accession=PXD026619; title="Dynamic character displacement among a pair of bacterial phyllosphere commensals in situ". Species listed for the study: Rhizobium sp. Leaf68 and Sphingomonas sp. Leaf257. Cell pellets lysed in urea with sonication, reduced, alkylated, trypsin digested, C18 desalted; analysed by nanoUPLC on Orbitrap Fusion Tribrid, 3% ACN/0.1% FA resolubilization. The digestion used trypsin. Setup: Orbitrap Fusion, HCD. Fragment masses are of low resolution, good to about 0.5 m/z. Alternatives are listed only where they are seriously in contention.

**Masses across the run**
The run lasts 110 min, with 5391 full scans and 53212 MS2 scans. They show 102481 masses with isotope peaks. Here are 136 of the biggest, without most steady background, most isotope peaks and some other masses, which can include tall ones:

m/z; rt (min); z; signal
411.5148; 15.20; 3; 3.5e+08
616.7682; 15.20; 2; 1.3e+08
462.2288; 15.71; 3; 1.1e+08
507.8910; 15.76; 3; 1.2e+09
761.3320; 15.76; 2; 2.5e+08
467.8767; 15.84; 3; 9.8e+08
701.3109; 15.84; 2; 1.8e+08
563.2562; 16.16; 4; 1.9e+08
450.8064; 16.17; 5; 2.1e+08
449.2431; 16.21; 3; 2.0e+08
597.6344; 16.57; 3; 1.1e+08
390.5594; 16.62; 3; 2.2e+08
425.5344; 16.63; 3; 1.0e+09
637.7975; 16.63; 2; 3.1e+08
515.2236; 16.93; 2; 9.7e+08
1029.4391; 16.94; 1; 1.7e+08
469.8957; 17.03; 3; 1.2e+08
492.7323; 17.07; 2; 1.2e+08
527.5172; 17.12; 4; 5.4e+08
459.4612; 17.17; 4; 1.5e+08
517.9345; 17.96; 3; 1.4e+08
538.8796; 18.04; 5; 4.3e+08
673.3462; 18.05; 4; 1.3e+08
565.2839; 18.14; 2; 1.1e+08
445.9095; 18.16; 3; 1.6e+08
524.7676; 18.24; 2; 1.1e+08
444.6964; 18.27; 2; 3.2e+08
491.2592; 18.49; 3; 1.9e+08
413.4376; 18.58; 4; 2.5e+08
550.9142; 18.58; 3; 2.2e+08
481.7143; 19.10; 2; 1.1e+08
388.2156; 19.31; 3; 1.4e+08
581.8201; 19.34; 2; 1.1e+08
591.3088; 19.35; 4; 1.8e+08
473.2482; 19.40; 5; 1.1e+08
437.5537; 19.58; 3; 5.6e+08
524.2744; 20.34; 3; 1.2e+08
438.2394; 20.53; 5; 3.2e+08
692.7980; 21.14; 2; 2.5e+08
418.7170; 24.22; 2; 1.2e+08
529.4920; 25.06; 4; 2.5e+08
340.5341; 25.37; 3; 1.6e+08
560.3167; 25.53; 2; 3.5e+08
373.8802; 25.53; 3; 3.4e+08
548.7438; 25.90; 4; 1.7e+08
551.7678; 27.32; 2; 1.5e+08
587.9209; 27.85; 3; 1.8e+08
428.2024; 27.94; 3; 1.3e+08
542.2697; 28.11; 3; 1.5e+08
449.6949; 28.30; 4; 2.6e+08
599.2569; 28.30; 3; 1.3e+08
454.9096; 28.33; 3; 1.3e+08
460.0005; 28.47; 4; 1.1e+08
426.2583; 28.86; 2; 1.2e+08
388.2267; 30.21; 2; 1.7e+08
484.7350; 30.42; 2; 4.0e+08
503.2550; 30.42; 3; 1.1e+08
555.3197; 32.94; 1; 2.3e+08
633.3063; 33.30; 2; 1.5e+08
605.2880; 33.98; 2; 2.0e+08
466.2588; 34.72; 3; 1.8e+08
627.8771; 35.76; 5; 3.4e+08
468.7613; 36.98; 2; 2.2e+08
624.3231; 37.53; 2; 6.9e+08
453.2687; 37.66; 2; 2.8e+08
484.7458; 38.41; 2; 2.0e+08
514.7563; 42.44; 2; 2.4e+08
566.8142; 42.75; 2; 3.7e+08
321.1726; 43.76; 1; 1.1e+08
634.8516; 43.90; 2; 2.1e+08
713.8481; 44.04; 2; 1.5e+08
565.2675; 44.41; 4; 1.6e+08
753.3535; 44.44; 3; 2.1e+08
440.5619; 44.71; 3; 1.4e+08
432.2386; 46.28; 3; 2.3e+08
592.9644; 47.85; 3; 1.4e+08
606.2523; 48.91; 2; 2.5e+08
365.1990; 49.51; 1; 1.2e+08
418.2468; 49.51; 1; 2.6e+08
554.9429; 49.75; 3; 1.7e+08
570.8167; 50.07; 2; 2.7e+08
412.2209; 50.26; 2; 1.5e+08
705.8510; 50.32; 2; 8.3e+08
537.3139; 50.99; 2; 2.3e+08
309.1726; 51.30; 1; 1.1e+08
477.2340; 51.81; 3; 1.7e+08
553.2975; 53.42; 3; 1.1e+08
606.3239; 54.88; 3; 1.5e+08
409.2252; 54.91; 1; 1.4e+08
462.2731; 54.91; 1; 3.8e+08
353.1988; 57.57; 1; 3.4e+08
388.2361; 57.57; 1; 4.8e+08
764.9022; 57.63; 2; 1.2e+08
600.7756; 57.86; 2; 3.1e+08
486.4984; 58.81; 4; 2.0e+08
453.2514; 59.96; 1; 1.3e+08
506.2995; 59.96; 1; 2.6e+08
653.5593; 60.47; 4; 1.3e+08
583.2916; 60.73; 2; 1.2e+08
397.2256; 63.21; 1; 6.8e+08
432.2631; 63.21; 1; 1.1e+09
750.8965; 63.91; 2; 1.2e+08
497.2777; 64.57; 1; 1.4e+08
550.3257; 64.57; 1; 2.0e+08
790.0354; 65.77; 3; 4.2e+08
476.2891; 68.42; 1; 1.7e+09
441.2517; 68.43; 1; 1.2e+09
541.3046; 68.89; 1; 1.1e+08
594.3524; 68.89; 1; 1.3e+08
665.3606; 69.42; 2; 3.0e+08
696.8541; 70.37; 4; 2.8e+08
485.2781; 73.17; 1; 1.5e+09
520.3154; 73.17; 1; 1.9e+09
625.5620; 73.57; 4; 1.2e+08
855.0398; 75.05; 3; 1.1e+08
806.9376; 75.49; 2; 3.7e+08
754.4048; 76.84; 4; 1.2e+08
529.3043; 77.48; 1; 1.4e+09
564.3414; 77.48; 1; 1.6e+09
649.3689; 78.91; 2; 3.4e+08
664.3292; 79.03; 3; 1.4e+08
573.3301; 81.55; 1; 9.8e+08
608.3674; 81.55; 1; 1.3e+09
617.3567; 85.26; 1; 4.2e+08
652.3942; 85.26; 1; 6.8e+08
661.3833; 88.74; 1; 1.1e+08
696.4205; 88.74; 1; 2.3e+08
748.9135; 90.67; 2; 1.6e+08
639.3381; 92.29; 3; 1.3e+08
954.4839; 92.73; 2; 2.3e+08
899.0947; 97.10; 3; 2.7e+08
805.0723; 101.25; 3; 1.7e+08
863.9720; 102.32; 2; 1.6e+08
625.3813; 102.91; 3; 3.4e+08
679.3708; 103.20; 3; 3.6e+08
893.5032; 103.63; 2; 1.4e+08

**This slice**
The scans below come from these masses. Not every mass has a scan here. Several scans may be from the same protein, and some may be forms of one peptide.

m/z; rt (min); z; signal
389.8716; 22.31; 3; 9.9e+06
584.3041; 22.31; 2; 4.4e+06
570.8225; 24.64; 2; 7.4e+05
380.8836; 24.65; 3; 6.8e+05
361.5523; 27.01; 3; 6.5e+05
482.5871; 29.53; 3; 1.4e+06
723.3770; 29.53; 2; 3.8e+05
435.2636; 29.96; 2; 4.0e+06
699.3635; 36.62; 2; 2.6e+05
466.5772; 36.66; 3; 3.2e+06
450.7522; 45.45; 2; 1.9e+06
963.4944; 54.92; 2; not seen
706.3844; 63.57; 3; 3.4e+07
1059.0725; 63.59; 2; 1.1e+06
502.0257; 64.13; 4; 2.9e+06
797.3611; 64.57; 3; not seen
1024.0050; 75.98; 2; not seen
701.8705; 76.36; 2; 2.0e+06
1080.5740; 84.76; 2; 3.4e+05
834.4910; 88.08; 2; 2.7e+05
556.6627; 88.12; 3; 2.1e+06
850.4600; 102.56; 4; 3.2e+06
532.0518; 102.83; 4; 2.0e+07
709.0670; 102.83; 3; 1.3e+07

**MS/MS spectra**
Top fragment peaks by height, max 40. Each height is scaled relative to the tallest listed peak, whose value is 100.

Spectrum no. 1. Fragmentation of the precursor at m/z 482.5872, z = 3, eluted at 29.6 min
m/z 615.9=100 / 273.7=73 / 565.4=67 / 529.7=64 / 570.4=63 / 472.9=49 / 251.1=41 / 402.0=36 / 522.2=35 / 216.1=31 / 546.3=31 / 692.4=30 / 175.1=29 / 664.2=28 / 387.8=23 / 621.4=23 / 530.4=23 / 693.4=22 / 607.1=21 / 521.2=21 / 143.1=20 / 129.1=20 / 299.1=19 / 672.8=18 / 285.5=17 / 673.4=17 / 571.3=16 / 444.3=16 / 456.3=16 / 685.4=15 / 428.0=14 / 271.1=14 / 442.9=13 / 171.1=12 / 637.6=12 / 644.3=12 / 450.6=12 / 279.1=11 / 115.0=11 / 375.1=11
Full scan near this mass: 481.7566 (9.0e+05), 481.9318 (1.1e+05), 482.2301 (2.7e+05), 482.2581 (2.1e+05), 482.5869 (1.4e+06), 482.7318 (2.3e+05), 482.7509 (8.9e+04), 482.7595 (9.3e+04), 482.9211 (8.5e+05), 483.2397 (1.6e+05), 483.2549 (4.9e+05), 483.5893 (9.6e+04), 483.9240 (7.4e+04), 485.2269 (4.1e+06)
Ranked matches:
1) TNTANGLLDGTGRR	0.99
Protein: Uncharacterized protein (N4G62_04030, A0ABU5LMN8, Sphingomonas sanguinis)
Matched peaks: 175.1: y(1), 216.1: b(2), 273.7: y(5)++, 299.1: b(3)-H2O, 387.8: y(7)++, 444.3: y(8)++, 472.9: y(9)++, 529.7: y(10)++ or b(11)++, 546.3: y(5), 565.4: y(11)++, 615.9: y(12)++, 672.8: y(13)++

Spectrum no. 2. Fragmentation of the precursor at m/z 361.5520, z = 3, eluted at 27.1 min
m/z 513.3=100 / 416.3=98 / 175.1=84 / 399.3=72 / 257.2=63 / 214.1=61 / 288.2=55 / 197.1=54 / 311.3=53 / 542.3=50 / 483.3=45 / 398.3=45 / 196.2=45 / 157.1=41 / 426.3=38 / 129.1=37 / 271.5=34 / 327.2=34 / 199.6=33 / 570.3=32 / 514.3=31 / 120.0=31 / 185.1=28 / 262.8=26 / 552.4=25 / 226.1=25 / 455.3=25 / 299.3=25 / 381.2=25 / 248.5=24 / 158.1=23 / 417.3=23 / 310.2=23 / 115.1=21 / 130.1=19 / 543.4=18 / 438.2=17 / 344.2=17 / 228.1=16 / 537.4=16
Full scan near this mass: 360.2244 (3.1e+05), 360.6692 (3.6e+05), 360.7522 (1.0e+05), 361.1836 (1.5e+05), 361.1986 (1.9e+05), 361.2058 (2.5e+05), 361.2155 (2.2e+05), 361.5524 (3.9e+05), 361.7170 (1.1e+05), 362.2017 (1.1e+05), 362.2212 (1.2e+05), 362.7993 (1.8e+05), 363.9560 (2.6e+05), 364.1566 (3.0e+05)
Ranked matches:
1) GRLVGSPQIR	0.99
Protein: RNA-metabolising metallo-beta-lactamase (NS319_09305, A0A147HY65, Sphingomonas sanguinis)
Matched peaks: 157.1: y(1)-H2O, 175.1: y(1), 196.2: b(2)-H2O, 214.1: b(2), 288.2: y(2), 299.3: a(3), 310.2: b(3)-NH3, 327.2: b(3), 398.3: b(8)++ or y(3)-H2O, 416.3: y(3), 417.3: y(3) isotope, 426.3: b(4), 483.3: b(5), 513.3: y(4), 514.3: y(4) isotope, 552.4: b(6)-H2O, 570.3: b(6)

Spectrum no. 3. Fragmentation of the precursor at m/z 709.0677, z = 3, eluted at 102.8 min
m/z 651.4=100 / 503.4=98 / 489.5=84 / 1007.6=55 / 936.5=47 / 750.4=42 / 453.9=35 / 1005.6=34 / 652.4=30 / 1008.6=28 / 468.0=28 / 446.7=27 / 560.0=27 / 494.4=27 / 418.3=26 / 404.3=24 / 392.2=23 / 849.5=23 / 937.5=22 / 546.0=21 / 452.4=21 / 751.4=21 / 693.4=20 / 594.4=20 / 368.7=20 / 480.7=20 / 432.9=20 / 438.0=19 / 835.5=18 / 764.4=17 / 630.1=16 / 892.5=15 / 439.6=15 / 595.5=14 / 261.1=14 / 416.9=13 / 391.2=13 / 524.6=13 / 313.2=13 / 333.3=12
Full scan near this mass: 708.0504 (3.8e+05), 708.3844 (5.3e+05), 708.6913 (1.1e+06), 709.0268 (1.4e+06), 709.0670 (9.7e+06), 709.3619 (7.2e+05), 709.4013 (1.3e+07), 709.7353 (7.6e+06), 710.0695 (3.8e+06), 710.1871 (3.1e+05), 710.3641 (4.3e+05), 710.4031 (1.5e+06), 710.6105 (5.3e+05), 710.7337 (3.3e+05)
Ranked matches:
1) HDGKGVVAAGLIASVVPFM[Oxidation]LK	0.99
Protein: Alpha/beta hydrolase (N4G62_00840, A0ABU5LKW0, Sphingomonas sanguinis)
Matched peaks: 418.3: b(9)++, 446.7: b(10)++, 494.4: b(11)-H2O++, 503.4: b(11)++, 560.0: b(12)++, 594.4: b(6), 630.1: b(14)-H2O++, 651.4: y(5), 652.4: y(5) isotope, 693.4: b(7), 750.4: y(6), 751.4: y(6) isotope, 764.4: b(8), 835.5: b(9), 849.5: y(7), 892.5: b(10), 936.5: y(8), 937.5: y(8) isotope, 1005.6: b(11), 1007.6: y(9), 1008.6: y(9) isotope

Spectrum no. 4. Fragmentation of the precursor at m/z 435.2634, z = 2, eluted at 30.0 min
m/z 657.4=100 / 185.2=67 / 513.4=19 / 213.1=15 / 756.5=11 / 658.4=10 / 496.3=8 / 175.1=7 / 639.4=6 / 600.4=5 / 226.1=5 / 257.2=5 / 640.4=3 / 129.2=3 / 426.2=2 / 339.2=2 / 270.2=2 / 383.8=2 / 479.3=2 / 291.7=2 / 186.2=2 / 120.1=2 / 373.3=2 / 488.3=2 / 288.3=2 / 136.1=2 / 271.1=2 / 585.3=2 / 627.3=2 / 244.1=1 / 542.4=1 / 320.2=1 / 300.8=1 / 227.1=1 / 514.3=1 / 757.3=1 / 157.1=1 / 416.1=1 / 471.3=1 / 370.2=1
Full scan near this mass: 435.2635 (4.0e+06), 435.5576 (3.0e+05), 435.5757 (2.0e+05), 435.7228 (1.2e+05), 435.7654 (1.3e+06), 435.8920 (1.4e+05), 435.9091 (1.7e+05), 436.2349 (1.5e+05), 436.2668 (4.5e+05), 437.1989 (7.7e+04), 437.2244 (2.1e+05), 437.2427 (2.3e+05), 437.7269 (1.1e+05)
Relative to scan 2, this peptide measures about 213.12 Da lighter. Recurring here: scan 2's y(1) and y(4). Shifted by that mass: that scan's b(4) to 213.1 (b(2) here).
Ranked matches:
1) LVGSPQIR	0.99
Protein: RNA-metabolising metallo-beta-lactamase (NS319_09305, A0A147HY65, Sphingomonas sanguinis)
Matched peaks: 175.1: y(1), 185.2: a(2), 213.1: b(2), 257.2: y(4)++, 339.2: b(4)-H2O, 496.3: y(4)-NH3, 513.4: y(4), 514.3: y(4) isotope, 600.4: y(5), 639.4: y(6)-H2O, 657.4: y(6), 658.4: y(6) isotope, 756.5: y(7), 757.3: y(7) isotope

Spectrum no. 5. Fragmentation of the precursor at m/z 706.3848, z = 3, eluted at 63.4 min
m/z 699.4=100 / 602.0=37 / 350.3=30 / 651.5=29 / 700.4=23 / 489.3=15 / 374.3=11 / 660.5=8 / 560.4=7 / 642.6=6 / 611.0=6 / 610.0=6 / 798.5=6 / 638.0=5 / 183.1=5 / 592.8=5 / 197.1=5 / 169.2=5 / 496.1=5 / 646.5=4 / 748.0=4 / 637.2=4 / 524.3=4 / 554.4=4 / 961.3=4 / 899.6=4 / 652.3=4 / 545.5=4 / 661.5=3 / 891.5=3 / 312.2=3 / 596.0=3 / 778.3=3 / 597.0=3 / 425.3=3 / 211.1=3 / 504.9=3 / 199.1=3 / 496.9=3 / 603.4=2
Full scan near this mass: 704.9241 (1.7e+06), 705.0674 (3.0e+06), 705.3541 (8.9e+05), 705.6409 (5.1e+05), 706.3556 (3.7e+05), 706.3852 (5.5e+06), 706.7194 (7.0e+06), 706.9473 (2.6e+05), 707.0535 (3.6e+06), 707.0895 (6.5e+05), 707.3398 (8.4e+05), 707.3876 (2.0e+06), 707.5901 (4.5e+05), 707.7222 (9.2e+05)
Ranked matches:
1) VPTLIVHGTGDQTVPIDAAGR	0.99
Protein: Alpha/beta hydrolase (N4G62_00840, A0ABU5LKW0, Sphingomonas sanguinis)
Matched peaks: 169.2: a(2), 197.1: b(2), 350.3: y(7)++, 374.3: y(4), 489.3: y(5), 524.3: b(5), 610.0: b(12)++, 660.5: b(13)++, 699.4: y(7), 700.4: y(7) isotope, 748.0: y(15)++, 798.5: y(8), 899.6: y(9), 961.3: y(19)++

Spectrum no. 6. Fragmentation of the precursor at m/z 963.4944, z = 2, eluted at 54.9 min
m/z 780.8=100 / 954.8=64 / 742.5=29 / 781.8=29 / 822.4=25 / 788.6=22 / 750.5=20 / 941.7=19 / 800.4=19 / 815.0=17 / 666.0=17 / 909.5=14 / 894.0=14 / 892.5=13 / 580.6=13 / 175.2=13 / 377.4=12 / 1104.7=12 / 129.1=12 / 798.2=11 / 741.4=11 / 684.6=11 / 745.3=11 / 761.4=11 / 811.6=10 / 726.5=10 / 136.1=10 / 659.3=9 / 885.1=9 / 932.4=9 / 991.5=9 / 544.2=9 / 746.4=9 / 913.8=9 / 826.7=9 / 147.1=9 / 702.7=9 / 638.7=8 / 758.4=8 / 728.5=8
Ranked matches: unidentified

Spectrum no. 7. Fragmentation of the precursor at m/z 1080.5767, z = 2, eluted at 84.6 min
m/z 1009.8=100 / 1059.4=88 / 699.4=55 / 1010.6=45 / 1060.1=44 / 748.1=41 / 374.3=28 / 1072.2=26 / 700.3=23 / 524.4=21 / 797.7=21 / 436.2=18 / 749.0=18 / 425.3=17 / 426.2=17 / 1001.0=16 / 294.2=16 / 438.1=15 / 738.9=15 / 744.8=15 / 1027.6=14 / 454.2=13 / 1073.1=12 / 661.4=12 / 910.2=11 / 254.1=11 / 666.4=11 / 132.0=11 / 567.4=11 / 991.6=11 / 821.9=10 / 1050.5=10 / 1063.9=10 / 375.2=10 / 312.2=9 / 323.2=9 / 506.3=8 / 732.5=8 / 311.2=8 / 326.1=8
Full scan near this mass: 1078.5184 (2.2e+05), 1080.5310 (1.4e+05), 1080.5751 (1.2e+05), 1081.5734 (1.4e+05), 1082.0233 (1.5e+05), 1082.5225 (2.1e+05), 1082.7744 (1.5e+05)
Ranked matches:
1) [Carbamyl]-VPTLIVHGTGDQTVPIDAAGR	0.35
Protein: Alpha/beta hydrolase (N4G62_00840, A0ABU5LKW0, Sphingomonas sanguinis), if the peptide is right
Matched peaks: 323.2: b(3)-H2O, 374.3: y(4), 375.2: y(4) isotope, 436.2: b(4)-H2O, 454.2: b(4), 567.4: b(5), 666.4: b(6), 699.4: y(7), 700.3: y(7) isotope, 748.1: y(15)++, 797.7: y(16)++, 1009.8: y(20)++, 1027.6: y(10)

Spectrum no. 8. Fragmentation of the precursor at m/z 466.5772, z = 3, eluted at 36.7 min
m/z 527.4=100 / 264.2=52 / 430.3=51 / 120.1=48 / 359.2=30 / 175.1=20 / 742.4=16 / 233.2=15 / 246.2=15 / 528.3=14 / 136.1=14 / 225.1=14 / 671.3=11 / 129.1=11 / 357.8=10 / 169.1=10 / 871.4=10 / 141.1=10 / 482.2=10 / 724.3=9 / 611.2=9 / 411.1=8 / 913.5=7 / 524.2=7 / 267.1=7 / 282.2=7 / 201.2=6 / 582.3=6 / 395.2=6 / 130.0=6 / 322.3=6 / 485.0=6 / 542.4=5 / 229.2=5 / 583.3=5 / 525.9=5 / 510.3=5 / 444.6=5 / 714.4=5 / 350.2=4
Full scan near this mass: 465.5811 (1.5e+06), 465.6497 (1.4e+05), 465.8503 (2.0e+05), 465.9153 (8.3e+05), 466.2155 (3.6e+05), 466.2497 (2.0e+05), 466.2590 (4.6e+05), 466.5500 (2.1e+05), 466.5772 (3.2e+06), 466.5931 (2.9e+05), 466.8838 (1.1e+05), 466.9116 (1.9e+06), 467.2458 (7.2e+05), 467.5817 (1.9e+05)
Ranked matches:
1) FLSHGEAEPALAR	0.99
Protein: Uncharacterized protein (N4G62_04030, A0ABU5LMN8, Sphingomonas sanguinis)
Matched peaks: 120.1: imm. F, 175.1: y(1), 229.2: y(2)-NH3, 233.2: a(2), 246.2: y(2), 264.2: y(5)++, 359.2: y(3), 430.3: y(4), 510.3: y(5)-NH3, 524.2: b(5)-H2O, 525.9: y(10)++, 527.4: y(5), 528.3: y(5) isotope, 542.4: b(5), 671.3: b(6), 724.3: b(7)-H2O, 742.4: b(7), 871.4: b(8), 913.5: y(9)

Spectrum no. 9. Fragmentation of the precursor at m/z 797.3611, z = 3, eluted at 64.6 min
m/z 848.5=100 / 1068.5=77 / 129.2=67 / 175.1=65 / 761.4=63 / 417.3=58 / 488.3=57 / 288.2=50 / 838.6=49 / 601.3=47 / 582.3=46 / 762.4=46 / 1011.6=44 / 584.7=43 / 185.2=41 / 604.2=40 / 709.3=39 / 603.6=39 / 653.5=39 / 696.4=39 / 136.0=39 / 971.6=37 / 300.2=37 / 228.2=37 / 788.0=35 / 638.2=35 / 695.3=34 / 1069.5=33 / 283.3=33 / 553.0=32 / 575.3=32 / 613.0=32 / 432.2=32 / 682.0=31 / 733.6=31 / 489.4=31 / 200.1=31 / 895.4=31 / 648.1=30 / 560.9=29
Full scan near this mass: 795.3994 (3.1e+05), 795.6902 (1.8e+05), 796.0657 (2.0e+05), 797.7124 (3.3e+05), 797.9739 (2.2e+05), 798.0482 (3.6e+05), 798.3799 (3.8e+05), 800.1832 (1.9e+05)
Ranked matches: no confident match

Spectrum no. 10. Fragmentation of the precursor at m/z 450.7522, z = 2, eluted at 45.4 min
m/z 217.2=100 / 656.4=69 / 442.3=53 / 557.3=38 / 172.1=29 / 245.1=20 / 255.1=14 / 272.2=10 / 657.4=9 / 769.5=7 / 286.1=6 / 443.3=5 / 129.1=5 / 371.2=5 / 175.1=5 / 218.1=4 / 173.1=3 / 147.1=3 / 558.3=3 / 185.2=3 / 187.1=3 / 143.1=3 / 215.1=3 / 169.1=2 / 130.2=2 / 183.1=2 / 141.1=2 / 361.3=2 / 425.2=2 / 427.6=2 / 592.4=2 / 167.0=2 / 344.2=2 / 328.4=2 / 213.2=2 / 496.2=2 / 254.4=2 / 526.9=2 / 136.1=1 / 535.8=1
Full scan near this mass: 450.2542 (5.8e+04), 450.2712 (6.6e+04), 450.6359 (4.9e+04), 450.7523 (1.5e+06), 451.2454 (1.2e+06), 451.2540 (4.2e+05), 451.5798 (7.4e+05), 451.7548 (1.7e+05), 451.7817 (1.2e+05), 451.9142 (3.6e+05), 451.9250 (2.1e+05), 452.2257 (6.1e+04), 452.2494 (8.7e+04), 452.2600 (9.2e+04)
Ranked matches:
1) MIVDAVPR	0.99
Protein: Uncharacterized protein (N4G62_04030, A0ABU5LMN8, Sphingomonas sanguinis)
Matched peaks: 175.1: y(1), 217.2: a(2), 245.1: b(2), 255.1: y(2)-NH3, 272.2: y(2), 344.2: b(3), 371.2: y(3), 442.3: y(4), 443.3: y(4) isotope, 557.3: y(5), 558.3: y(5) isotope, 656.4: y(6), 657.4: y(6) isotope, 769.5: y(7)

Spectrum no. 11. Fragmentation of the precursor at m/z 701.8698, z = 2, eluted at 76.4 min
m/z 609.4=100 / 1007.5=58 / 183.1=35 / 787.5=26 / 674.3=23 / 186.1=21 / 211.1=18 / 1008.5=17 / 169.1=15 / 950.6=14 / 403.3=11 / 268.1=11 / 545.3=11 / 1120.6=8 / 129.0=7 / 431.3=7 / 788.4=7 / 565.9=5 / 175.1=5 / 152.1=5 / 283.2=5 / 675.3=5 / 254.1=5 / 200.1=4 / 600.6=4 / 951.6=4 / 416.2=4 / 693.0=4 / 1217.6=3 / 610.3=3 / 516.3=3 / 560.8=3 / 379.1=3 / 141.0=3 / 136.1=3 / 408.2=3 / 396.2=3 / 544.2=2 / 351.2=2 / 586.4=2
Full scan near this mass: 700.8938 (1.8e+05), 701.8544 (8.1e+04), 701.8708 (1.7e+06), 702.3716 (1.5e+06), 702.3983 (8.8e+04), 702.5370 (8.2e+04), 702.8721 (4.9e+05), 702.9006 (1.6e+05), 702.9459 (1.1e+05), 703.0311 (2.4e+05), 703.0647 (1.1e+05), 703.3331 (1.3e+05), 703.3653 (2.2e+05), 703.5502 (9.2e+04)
Ranked matches:
1) GQPLGYLEEQLR	0.99
Protein: Uroporphyrin-III methyltransferase (N4G62_10455, A0ABU5LR76, Sphingomonas sanguinis)
Matched peaks: 136.1: imm. Y, 169.1: b(2)-NH3, 175.1: y(1), 186.1: b(2), 283.2: b(3), 379.1: b(4)-NH3, 396.2: b(4), 416.2: y(3), 545.3: y(4), 560.8: y(9)++, 609.4: y(10)++, 674.3: y(5), 675.3: y(5) isotope, 693.0: precursor-H2O++, 787.5: y(6), 788.4: y(6) isotope, 950.6: y(7), 951.6: y(7) isotope, 1007.5: y(8), 1008.5: y(8) isotope, 1120.6: y(9), 1217.6: y(10)

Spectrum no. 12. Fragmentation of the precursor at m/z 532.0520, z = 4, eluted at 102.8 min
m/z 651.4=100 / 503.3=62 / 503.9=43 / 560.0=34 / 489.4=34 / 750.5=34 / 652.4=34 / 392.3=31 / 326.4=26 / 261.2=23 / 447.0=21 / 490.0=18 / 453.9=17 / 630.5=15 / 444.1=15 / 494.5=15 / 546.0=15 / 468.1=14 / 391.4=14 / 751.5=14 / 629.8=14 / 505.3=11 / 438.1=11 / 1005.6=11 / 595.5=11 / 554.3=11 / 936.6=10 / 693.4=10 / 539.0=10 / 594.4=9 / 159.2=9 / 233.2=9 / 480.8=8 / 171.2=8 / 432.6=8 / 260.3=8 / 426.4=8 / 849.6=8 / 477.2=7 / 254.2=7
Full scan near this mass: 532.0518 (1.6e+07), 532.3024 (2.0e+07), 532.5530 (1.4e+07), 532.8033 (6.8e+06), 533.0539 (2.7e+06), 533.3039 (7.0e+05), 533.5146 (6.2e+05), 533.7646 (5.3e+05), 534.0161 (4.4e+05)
The same neutral mass as scan 3, at another charge and at about the same time. Recurring here: that scan's b(10)++, b(11), b(11)++, b(12)++, y(5), y(6), y(7) and y(8).
Ranked matches:
1) HDGKGVVAAGLIASVVPFM[Oxidation]LK	0.99
Protein: Alpha/beta hydrolase (N4G62_00840, A0ABU5LKW0, Sphingomonas sanguinis)
Matched peaks: 260.3: y(2), 326.4: y(5)++, 426.4: b(14)+++, 438.1: b(10)-H2O++ or b(4), 447.0: b(10)++, 477.2: b(5)-H2O, 494.5: b(11)-H2O++, 503.3: b(11)++, 554.3: y(4), 560.0: b(12)++, 594.4: b(6), 595.5: b(13)++, 629.8: b(14)-H2O++, 651.4: y(5), 652.4: y(5) isotope, 693.4: b(7), 750.5: y(6), 751.5: y(6) isotope, 849.6: y(7), 936.6: y(8), 1005.6: b(11)

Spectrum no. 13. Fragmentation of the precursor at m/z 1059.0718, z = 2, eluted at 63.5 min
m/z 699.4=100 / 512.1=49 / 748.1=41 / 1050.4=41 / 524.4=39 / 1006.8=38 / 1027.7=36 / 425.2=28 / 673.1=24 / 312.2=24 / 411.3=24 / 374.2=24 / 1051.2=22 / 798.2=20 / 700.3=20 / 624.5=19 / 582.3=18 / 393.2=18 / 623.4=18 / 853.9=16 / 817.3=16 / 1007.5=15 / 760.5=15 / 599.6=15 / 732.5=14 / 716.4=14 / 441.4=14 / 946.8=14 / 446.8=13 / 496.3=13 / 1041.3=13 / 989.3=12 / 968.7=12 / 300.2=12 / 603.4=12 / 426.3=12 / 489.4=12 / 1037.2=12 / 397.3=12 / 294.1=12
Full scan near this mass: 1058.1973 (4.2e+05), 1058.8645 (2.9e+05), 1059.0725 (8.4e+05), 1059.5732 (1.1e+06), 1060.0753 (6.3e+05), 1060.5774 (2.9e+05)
Same neutral mass as scan 5, at another charge and at about the same time. Shared peaks include that scan's b(5), y(4), y(5), y(7) and y(15)++.
Ranked matches:
1) VPTLIVHGTGDQTVPIDAAGR	0.98
Protein: Alpha/beta hydrolase (N4G62_00840, A0ABU5LKW0, Sphingomonas sanguinis)
Matched peaks: 374.2: y(4), 411.3: b(4), 489.4: y(5), 496.3: a(5), 524.4: b(5), 623.4: b(6), 699.4: y(7), 700.3: y(7) isotope, 732.5: a(7), 748.1: y(15)++, 760.5: b(7), 853.9: y(17)++, 1027.7: y(10), 1050.4: precursor-H2O++

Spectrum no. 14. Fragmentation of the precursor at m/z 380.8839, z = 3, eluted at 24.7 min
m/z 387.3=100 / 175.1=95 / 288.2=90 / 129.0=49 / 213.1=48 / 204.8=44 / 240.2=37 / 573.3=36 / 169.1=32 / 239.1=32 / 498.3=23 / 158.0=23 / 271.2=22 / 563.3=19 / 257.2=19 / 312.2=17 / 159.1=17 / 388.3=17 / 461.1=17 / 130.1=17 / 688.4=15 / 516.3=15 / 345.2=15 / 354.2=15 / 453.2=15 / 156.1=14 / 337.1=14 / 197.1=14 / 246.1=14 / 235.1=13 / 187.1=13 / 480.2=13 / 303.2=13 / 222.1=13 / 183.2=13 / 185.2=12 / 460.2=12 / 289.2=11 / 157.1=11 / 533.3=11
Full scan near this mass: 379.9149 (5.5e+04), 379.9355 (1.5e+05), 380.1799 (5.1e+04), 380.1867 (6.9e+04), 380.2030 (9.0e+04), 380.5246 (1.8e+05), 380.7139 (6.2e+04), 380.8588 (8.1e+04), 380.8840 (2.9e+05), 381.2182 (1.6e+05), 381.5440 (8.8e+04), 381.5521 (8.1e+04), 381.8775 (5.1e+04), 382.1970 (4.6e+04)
Ranked matches:
1) KQPVDGEVLR	0.99
Protein: Uncharacterized protein (N4G62_04030, A0ABU5LMN8, Sphingomonas sanguinis)
Matched peaks: 129.0: b(2)++, 175.1: y(1), 239.1: b(2)-H2O, 240.2: b(2)-NH3, 257.2: b(2), 271.2: y(2)-NH3, 288.2: y(2), 345.2: y(6)++, 354.2: b(3), 387.3: y(3), 388.3: y(3) isotope, 453.2: b(4), 516.3: y(4), 573.3: y(5), 688.4: y(6)

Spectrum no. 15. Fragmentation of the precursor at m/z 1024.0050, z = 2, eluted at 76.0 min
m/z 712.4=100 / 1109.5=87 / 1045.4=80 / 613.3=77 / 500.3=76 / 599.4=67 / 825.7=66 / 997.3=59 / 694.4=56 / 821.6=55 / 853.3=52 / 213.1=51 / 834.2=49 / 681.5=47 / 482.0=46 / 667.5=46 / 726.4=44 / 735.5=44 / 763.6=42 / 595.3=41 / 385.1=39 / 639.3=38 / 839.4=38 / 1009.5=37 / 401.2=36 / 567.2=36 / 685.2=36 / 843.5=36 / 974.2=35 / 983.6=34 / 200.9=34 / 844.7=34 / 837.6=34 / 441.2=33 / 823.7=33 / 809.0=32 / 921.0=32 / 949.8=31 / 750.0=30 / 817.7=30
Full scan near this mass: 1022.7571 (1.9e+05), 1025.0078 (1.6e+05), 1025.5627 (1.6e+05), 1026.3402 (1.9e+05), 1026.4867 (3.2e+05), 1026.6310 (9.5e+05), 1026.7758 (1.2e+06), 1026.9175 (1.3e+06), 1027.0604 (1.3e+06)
Ranked matches:
1) LVLDGDVILPSDGSTM[Oxidation]NER	0.90
Protein: RNA-metabolising metallo-beta-lactamase (NS319_09305, A0A147HY65, Sphingomonas sanguinis)
Matched peaks: 213.1: b(2), 441.2: b(4), 595.3: b(6)-H2O, 613.3: b(6), 712.4: b(7), 1109.5: y(10)

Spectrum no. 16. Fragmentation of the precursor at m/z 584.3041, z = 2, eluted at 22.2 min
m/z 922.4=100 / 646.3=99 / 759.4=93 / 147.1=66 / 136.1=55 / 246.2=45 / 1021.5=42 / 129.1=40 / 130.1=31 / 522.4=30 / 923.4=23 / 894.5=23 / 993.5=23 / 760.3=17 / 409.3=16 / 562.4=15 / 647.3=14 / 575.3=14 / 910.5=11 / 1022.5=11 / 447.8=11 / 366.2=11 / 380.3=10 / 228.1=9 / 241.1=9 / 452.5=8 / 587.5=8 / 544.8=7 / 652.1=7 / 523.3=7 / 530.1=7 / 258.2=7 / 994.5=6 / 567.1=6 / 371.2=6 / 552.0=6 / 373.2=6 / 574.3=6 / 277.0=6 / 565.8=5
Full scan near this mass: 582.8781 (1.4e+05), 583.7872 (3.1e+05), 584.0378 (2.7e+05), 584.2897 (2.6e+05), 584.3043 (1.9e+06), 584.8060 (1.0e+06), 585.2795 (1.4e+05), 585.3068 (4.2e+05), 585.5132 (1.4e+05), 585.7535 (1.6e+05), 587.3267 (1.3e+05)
Ranked matches:
1) TRDGTDIYVK	0.99
Protein: Alpha/beta hydrolase (N4G62_00840, A0ABU5LKW0, Sphingomonas sanguinis)
Matched peaks: 129.1: y(1)-H2O, 136.1: imm. Y, 147.1: y(1), 228.1: y(2)-H2O, 241.1: b(2)-NH3, 246.2: y(2), 258.2: b(2), 373.2: b(3), 380.3: b(7)++, 409.3: y(3), 522.4: y(4), 523.3: y(4) isotope, 575.3: precursor-H2O++, 646.3: b(6), 647.3: b(6) isotope, 759.4: b(7), 760.3: b(7) isotope, 910.5: y(8), 922.4: b(8), 923.4: b(8) isotope, 993.5: a(9), 1021.5: b(9), 1022.5: b(9) isotope

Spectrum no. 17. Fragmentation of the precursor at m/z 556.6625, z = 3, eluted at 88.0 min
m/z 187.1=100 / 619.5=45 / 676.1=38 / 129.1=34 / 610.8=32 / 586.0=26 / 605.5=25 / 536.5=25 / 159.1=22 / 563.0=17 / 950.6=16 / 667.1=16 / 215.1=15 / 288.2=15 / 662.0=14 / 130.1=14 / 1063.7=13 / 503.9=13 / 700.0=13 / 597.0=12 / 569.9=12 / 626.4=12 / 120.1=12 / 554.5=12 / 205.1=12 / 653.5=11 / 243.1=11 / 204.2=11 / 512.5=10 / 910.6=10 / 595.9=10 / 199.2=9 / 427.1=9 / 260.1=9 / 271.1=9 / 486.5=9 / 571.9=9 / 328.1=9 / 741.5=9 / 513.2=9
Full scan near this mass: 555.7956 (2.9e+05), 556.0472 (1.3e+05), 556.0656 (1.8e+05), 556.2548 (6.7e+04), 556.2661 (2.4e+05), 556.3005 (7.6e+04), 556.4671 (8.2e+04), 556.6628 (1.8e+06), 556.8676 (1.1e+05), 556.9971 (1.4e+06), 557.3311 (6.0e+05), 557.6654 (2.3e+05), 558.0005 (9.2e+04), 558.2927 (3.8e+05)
Ranked matches:
1) WTGKKPIVDVLLIEG	0.98
Protein: RNA-metabolising metallo-beta-lactamase (NS319_09305, A0A147HY65, Sphingomonas sanguinis)
Matched peaks: 159.1: imm. W, 187.1: y(2)-H2O, 205.1: y(2), 260.1: a(2), 288.2: b(2), 513.2: b(9)++, 563.0: b(10)++, 610.8: b(11)-H2O++ or b(11)-NH3++, 619.5: b(11)++, 653.5: y(12)-H2O++, 667.1: b(12)-H2O++, 676.1: b(12)++, 741.5: y(14)++, 910.6: b(8)

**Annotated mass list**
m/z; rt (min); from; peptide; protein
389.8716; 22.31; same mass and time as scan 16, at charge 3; TRDGTDIYVK; Alpha/beta hydrolase (A0ABU5LKW0)
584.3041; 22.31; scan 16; TRDGTDIYVK; Alpha/beta hydrolase (A0ABU5LKW0)
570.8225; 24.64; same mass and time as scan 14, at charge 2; KQPVDGEVLR; Uncharacterized protein (A0ABU5LMN8)
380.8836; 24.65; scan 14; KQPVDGEVLR; Uncharacterized protein (A0ABU5LMN8)
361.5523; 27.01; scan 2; GRLVGSPQIR; RNA-metabolising metallo-beta-lactamase (A0A147HY65)
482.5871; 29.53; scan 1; TNTANGLLDGTGRR; Uncharacterized protein (A0ABU5LMN8)
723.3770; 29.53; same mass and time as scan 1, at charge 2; TNTANGLLDGTGRR; Uncharacterized protein (A0ABU5LMN8)
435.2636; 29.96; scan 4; LVGSPQIR; RNA-metabolising metallo-beta-lactamase (A0A147HY65)
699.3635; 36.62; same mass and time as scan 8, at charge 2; FLSHGEAEPALAR; Uncharacterized protein (A0ABU5LMN8)
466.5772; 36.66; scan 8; FLSHGEAEPALAR; Uncharacterized protein (A0ABU5LMN8)
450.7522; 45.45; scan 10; MIVDAVPR; Uncharacterized protein (A0ABU5LMN8)
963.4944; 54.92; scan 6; unknown; -
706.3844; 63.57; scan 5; VPTLIVHGTGDQTVPIDAAGR; Alpha/beta hydrolase (A0ABU5LKW0)
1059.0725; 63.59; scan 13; VPTLIVHGTGDQTVPIDAAGR; Alpha/beta hydrolase (A0ABU5LKW0)
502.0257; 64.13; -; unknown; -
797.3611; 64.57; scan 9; unknown; -
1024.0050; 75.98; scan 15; LVLDGDVILPSDGSTM[Oxidation]NER; RNA-metabolising metallo-beta-lactamase (A0A147HY65)
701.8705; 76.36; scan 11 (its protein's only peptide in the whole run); GQPLGYLEEQLR; Uroporphyrin-III methyltransferase (A0ABU5LR76) (rests on one peptide)
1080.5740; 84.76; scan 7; [Carbamyl]-VPTLIVHGTGDQTVPIDAAGR (only a guess); Alpha/beta hydrolase (A0ABU5LKW0), if the peptide is right
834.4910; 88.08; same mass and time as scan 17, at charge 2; WTGKKPIVDVLLIEG; RNA-metabolising metallo-beta-lactamase (A0A147HY65)
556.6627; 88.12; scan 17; WTGKKPIVDVLLIEG; RNA-metabolising metallo-beta-lactamase (A0A147HY65)
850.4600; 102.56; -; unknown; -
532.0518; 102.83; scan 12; HDGKGVVAAGLIASVVPFM[Oxidation]LK; Alpha/beta hydrolase (A0ABU5LKW0)
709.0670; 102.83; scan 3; HDGKGVVAAGLIASVVPFM[Oxidation]LK; Alpha/beta hydrolase (A0ABU5LKW0)

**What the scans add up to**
- Scans 1, 8, 10 and 14: 4 peptides of Uncharacterized protein (N4G62_04030, A0ABU5LMN8, Sphingomonas sanguinis). These scans cover residues 1-8 and 122-158 of its 294 residues.
- Scans 2, 4, 15 and 17: 4 peptides of RNA-metabolising metallo-beta-lactamase (NS319_09305, A0A147HY65, Sphingomonas sanguinis). These scans cover residues 435-453, 471-480 and 530-544 of its 544 residues.
- Scans 3, 5, 12, 13 and 16: 3 peptides of Alpha/beta hydrolase (N4G62_00840, A0ABU5LKW0, Sphingomonas sanguinis). These scans cover residues 6-15, 108-128 and 215-235 of its 274 residues. Scan 7 may belong here too.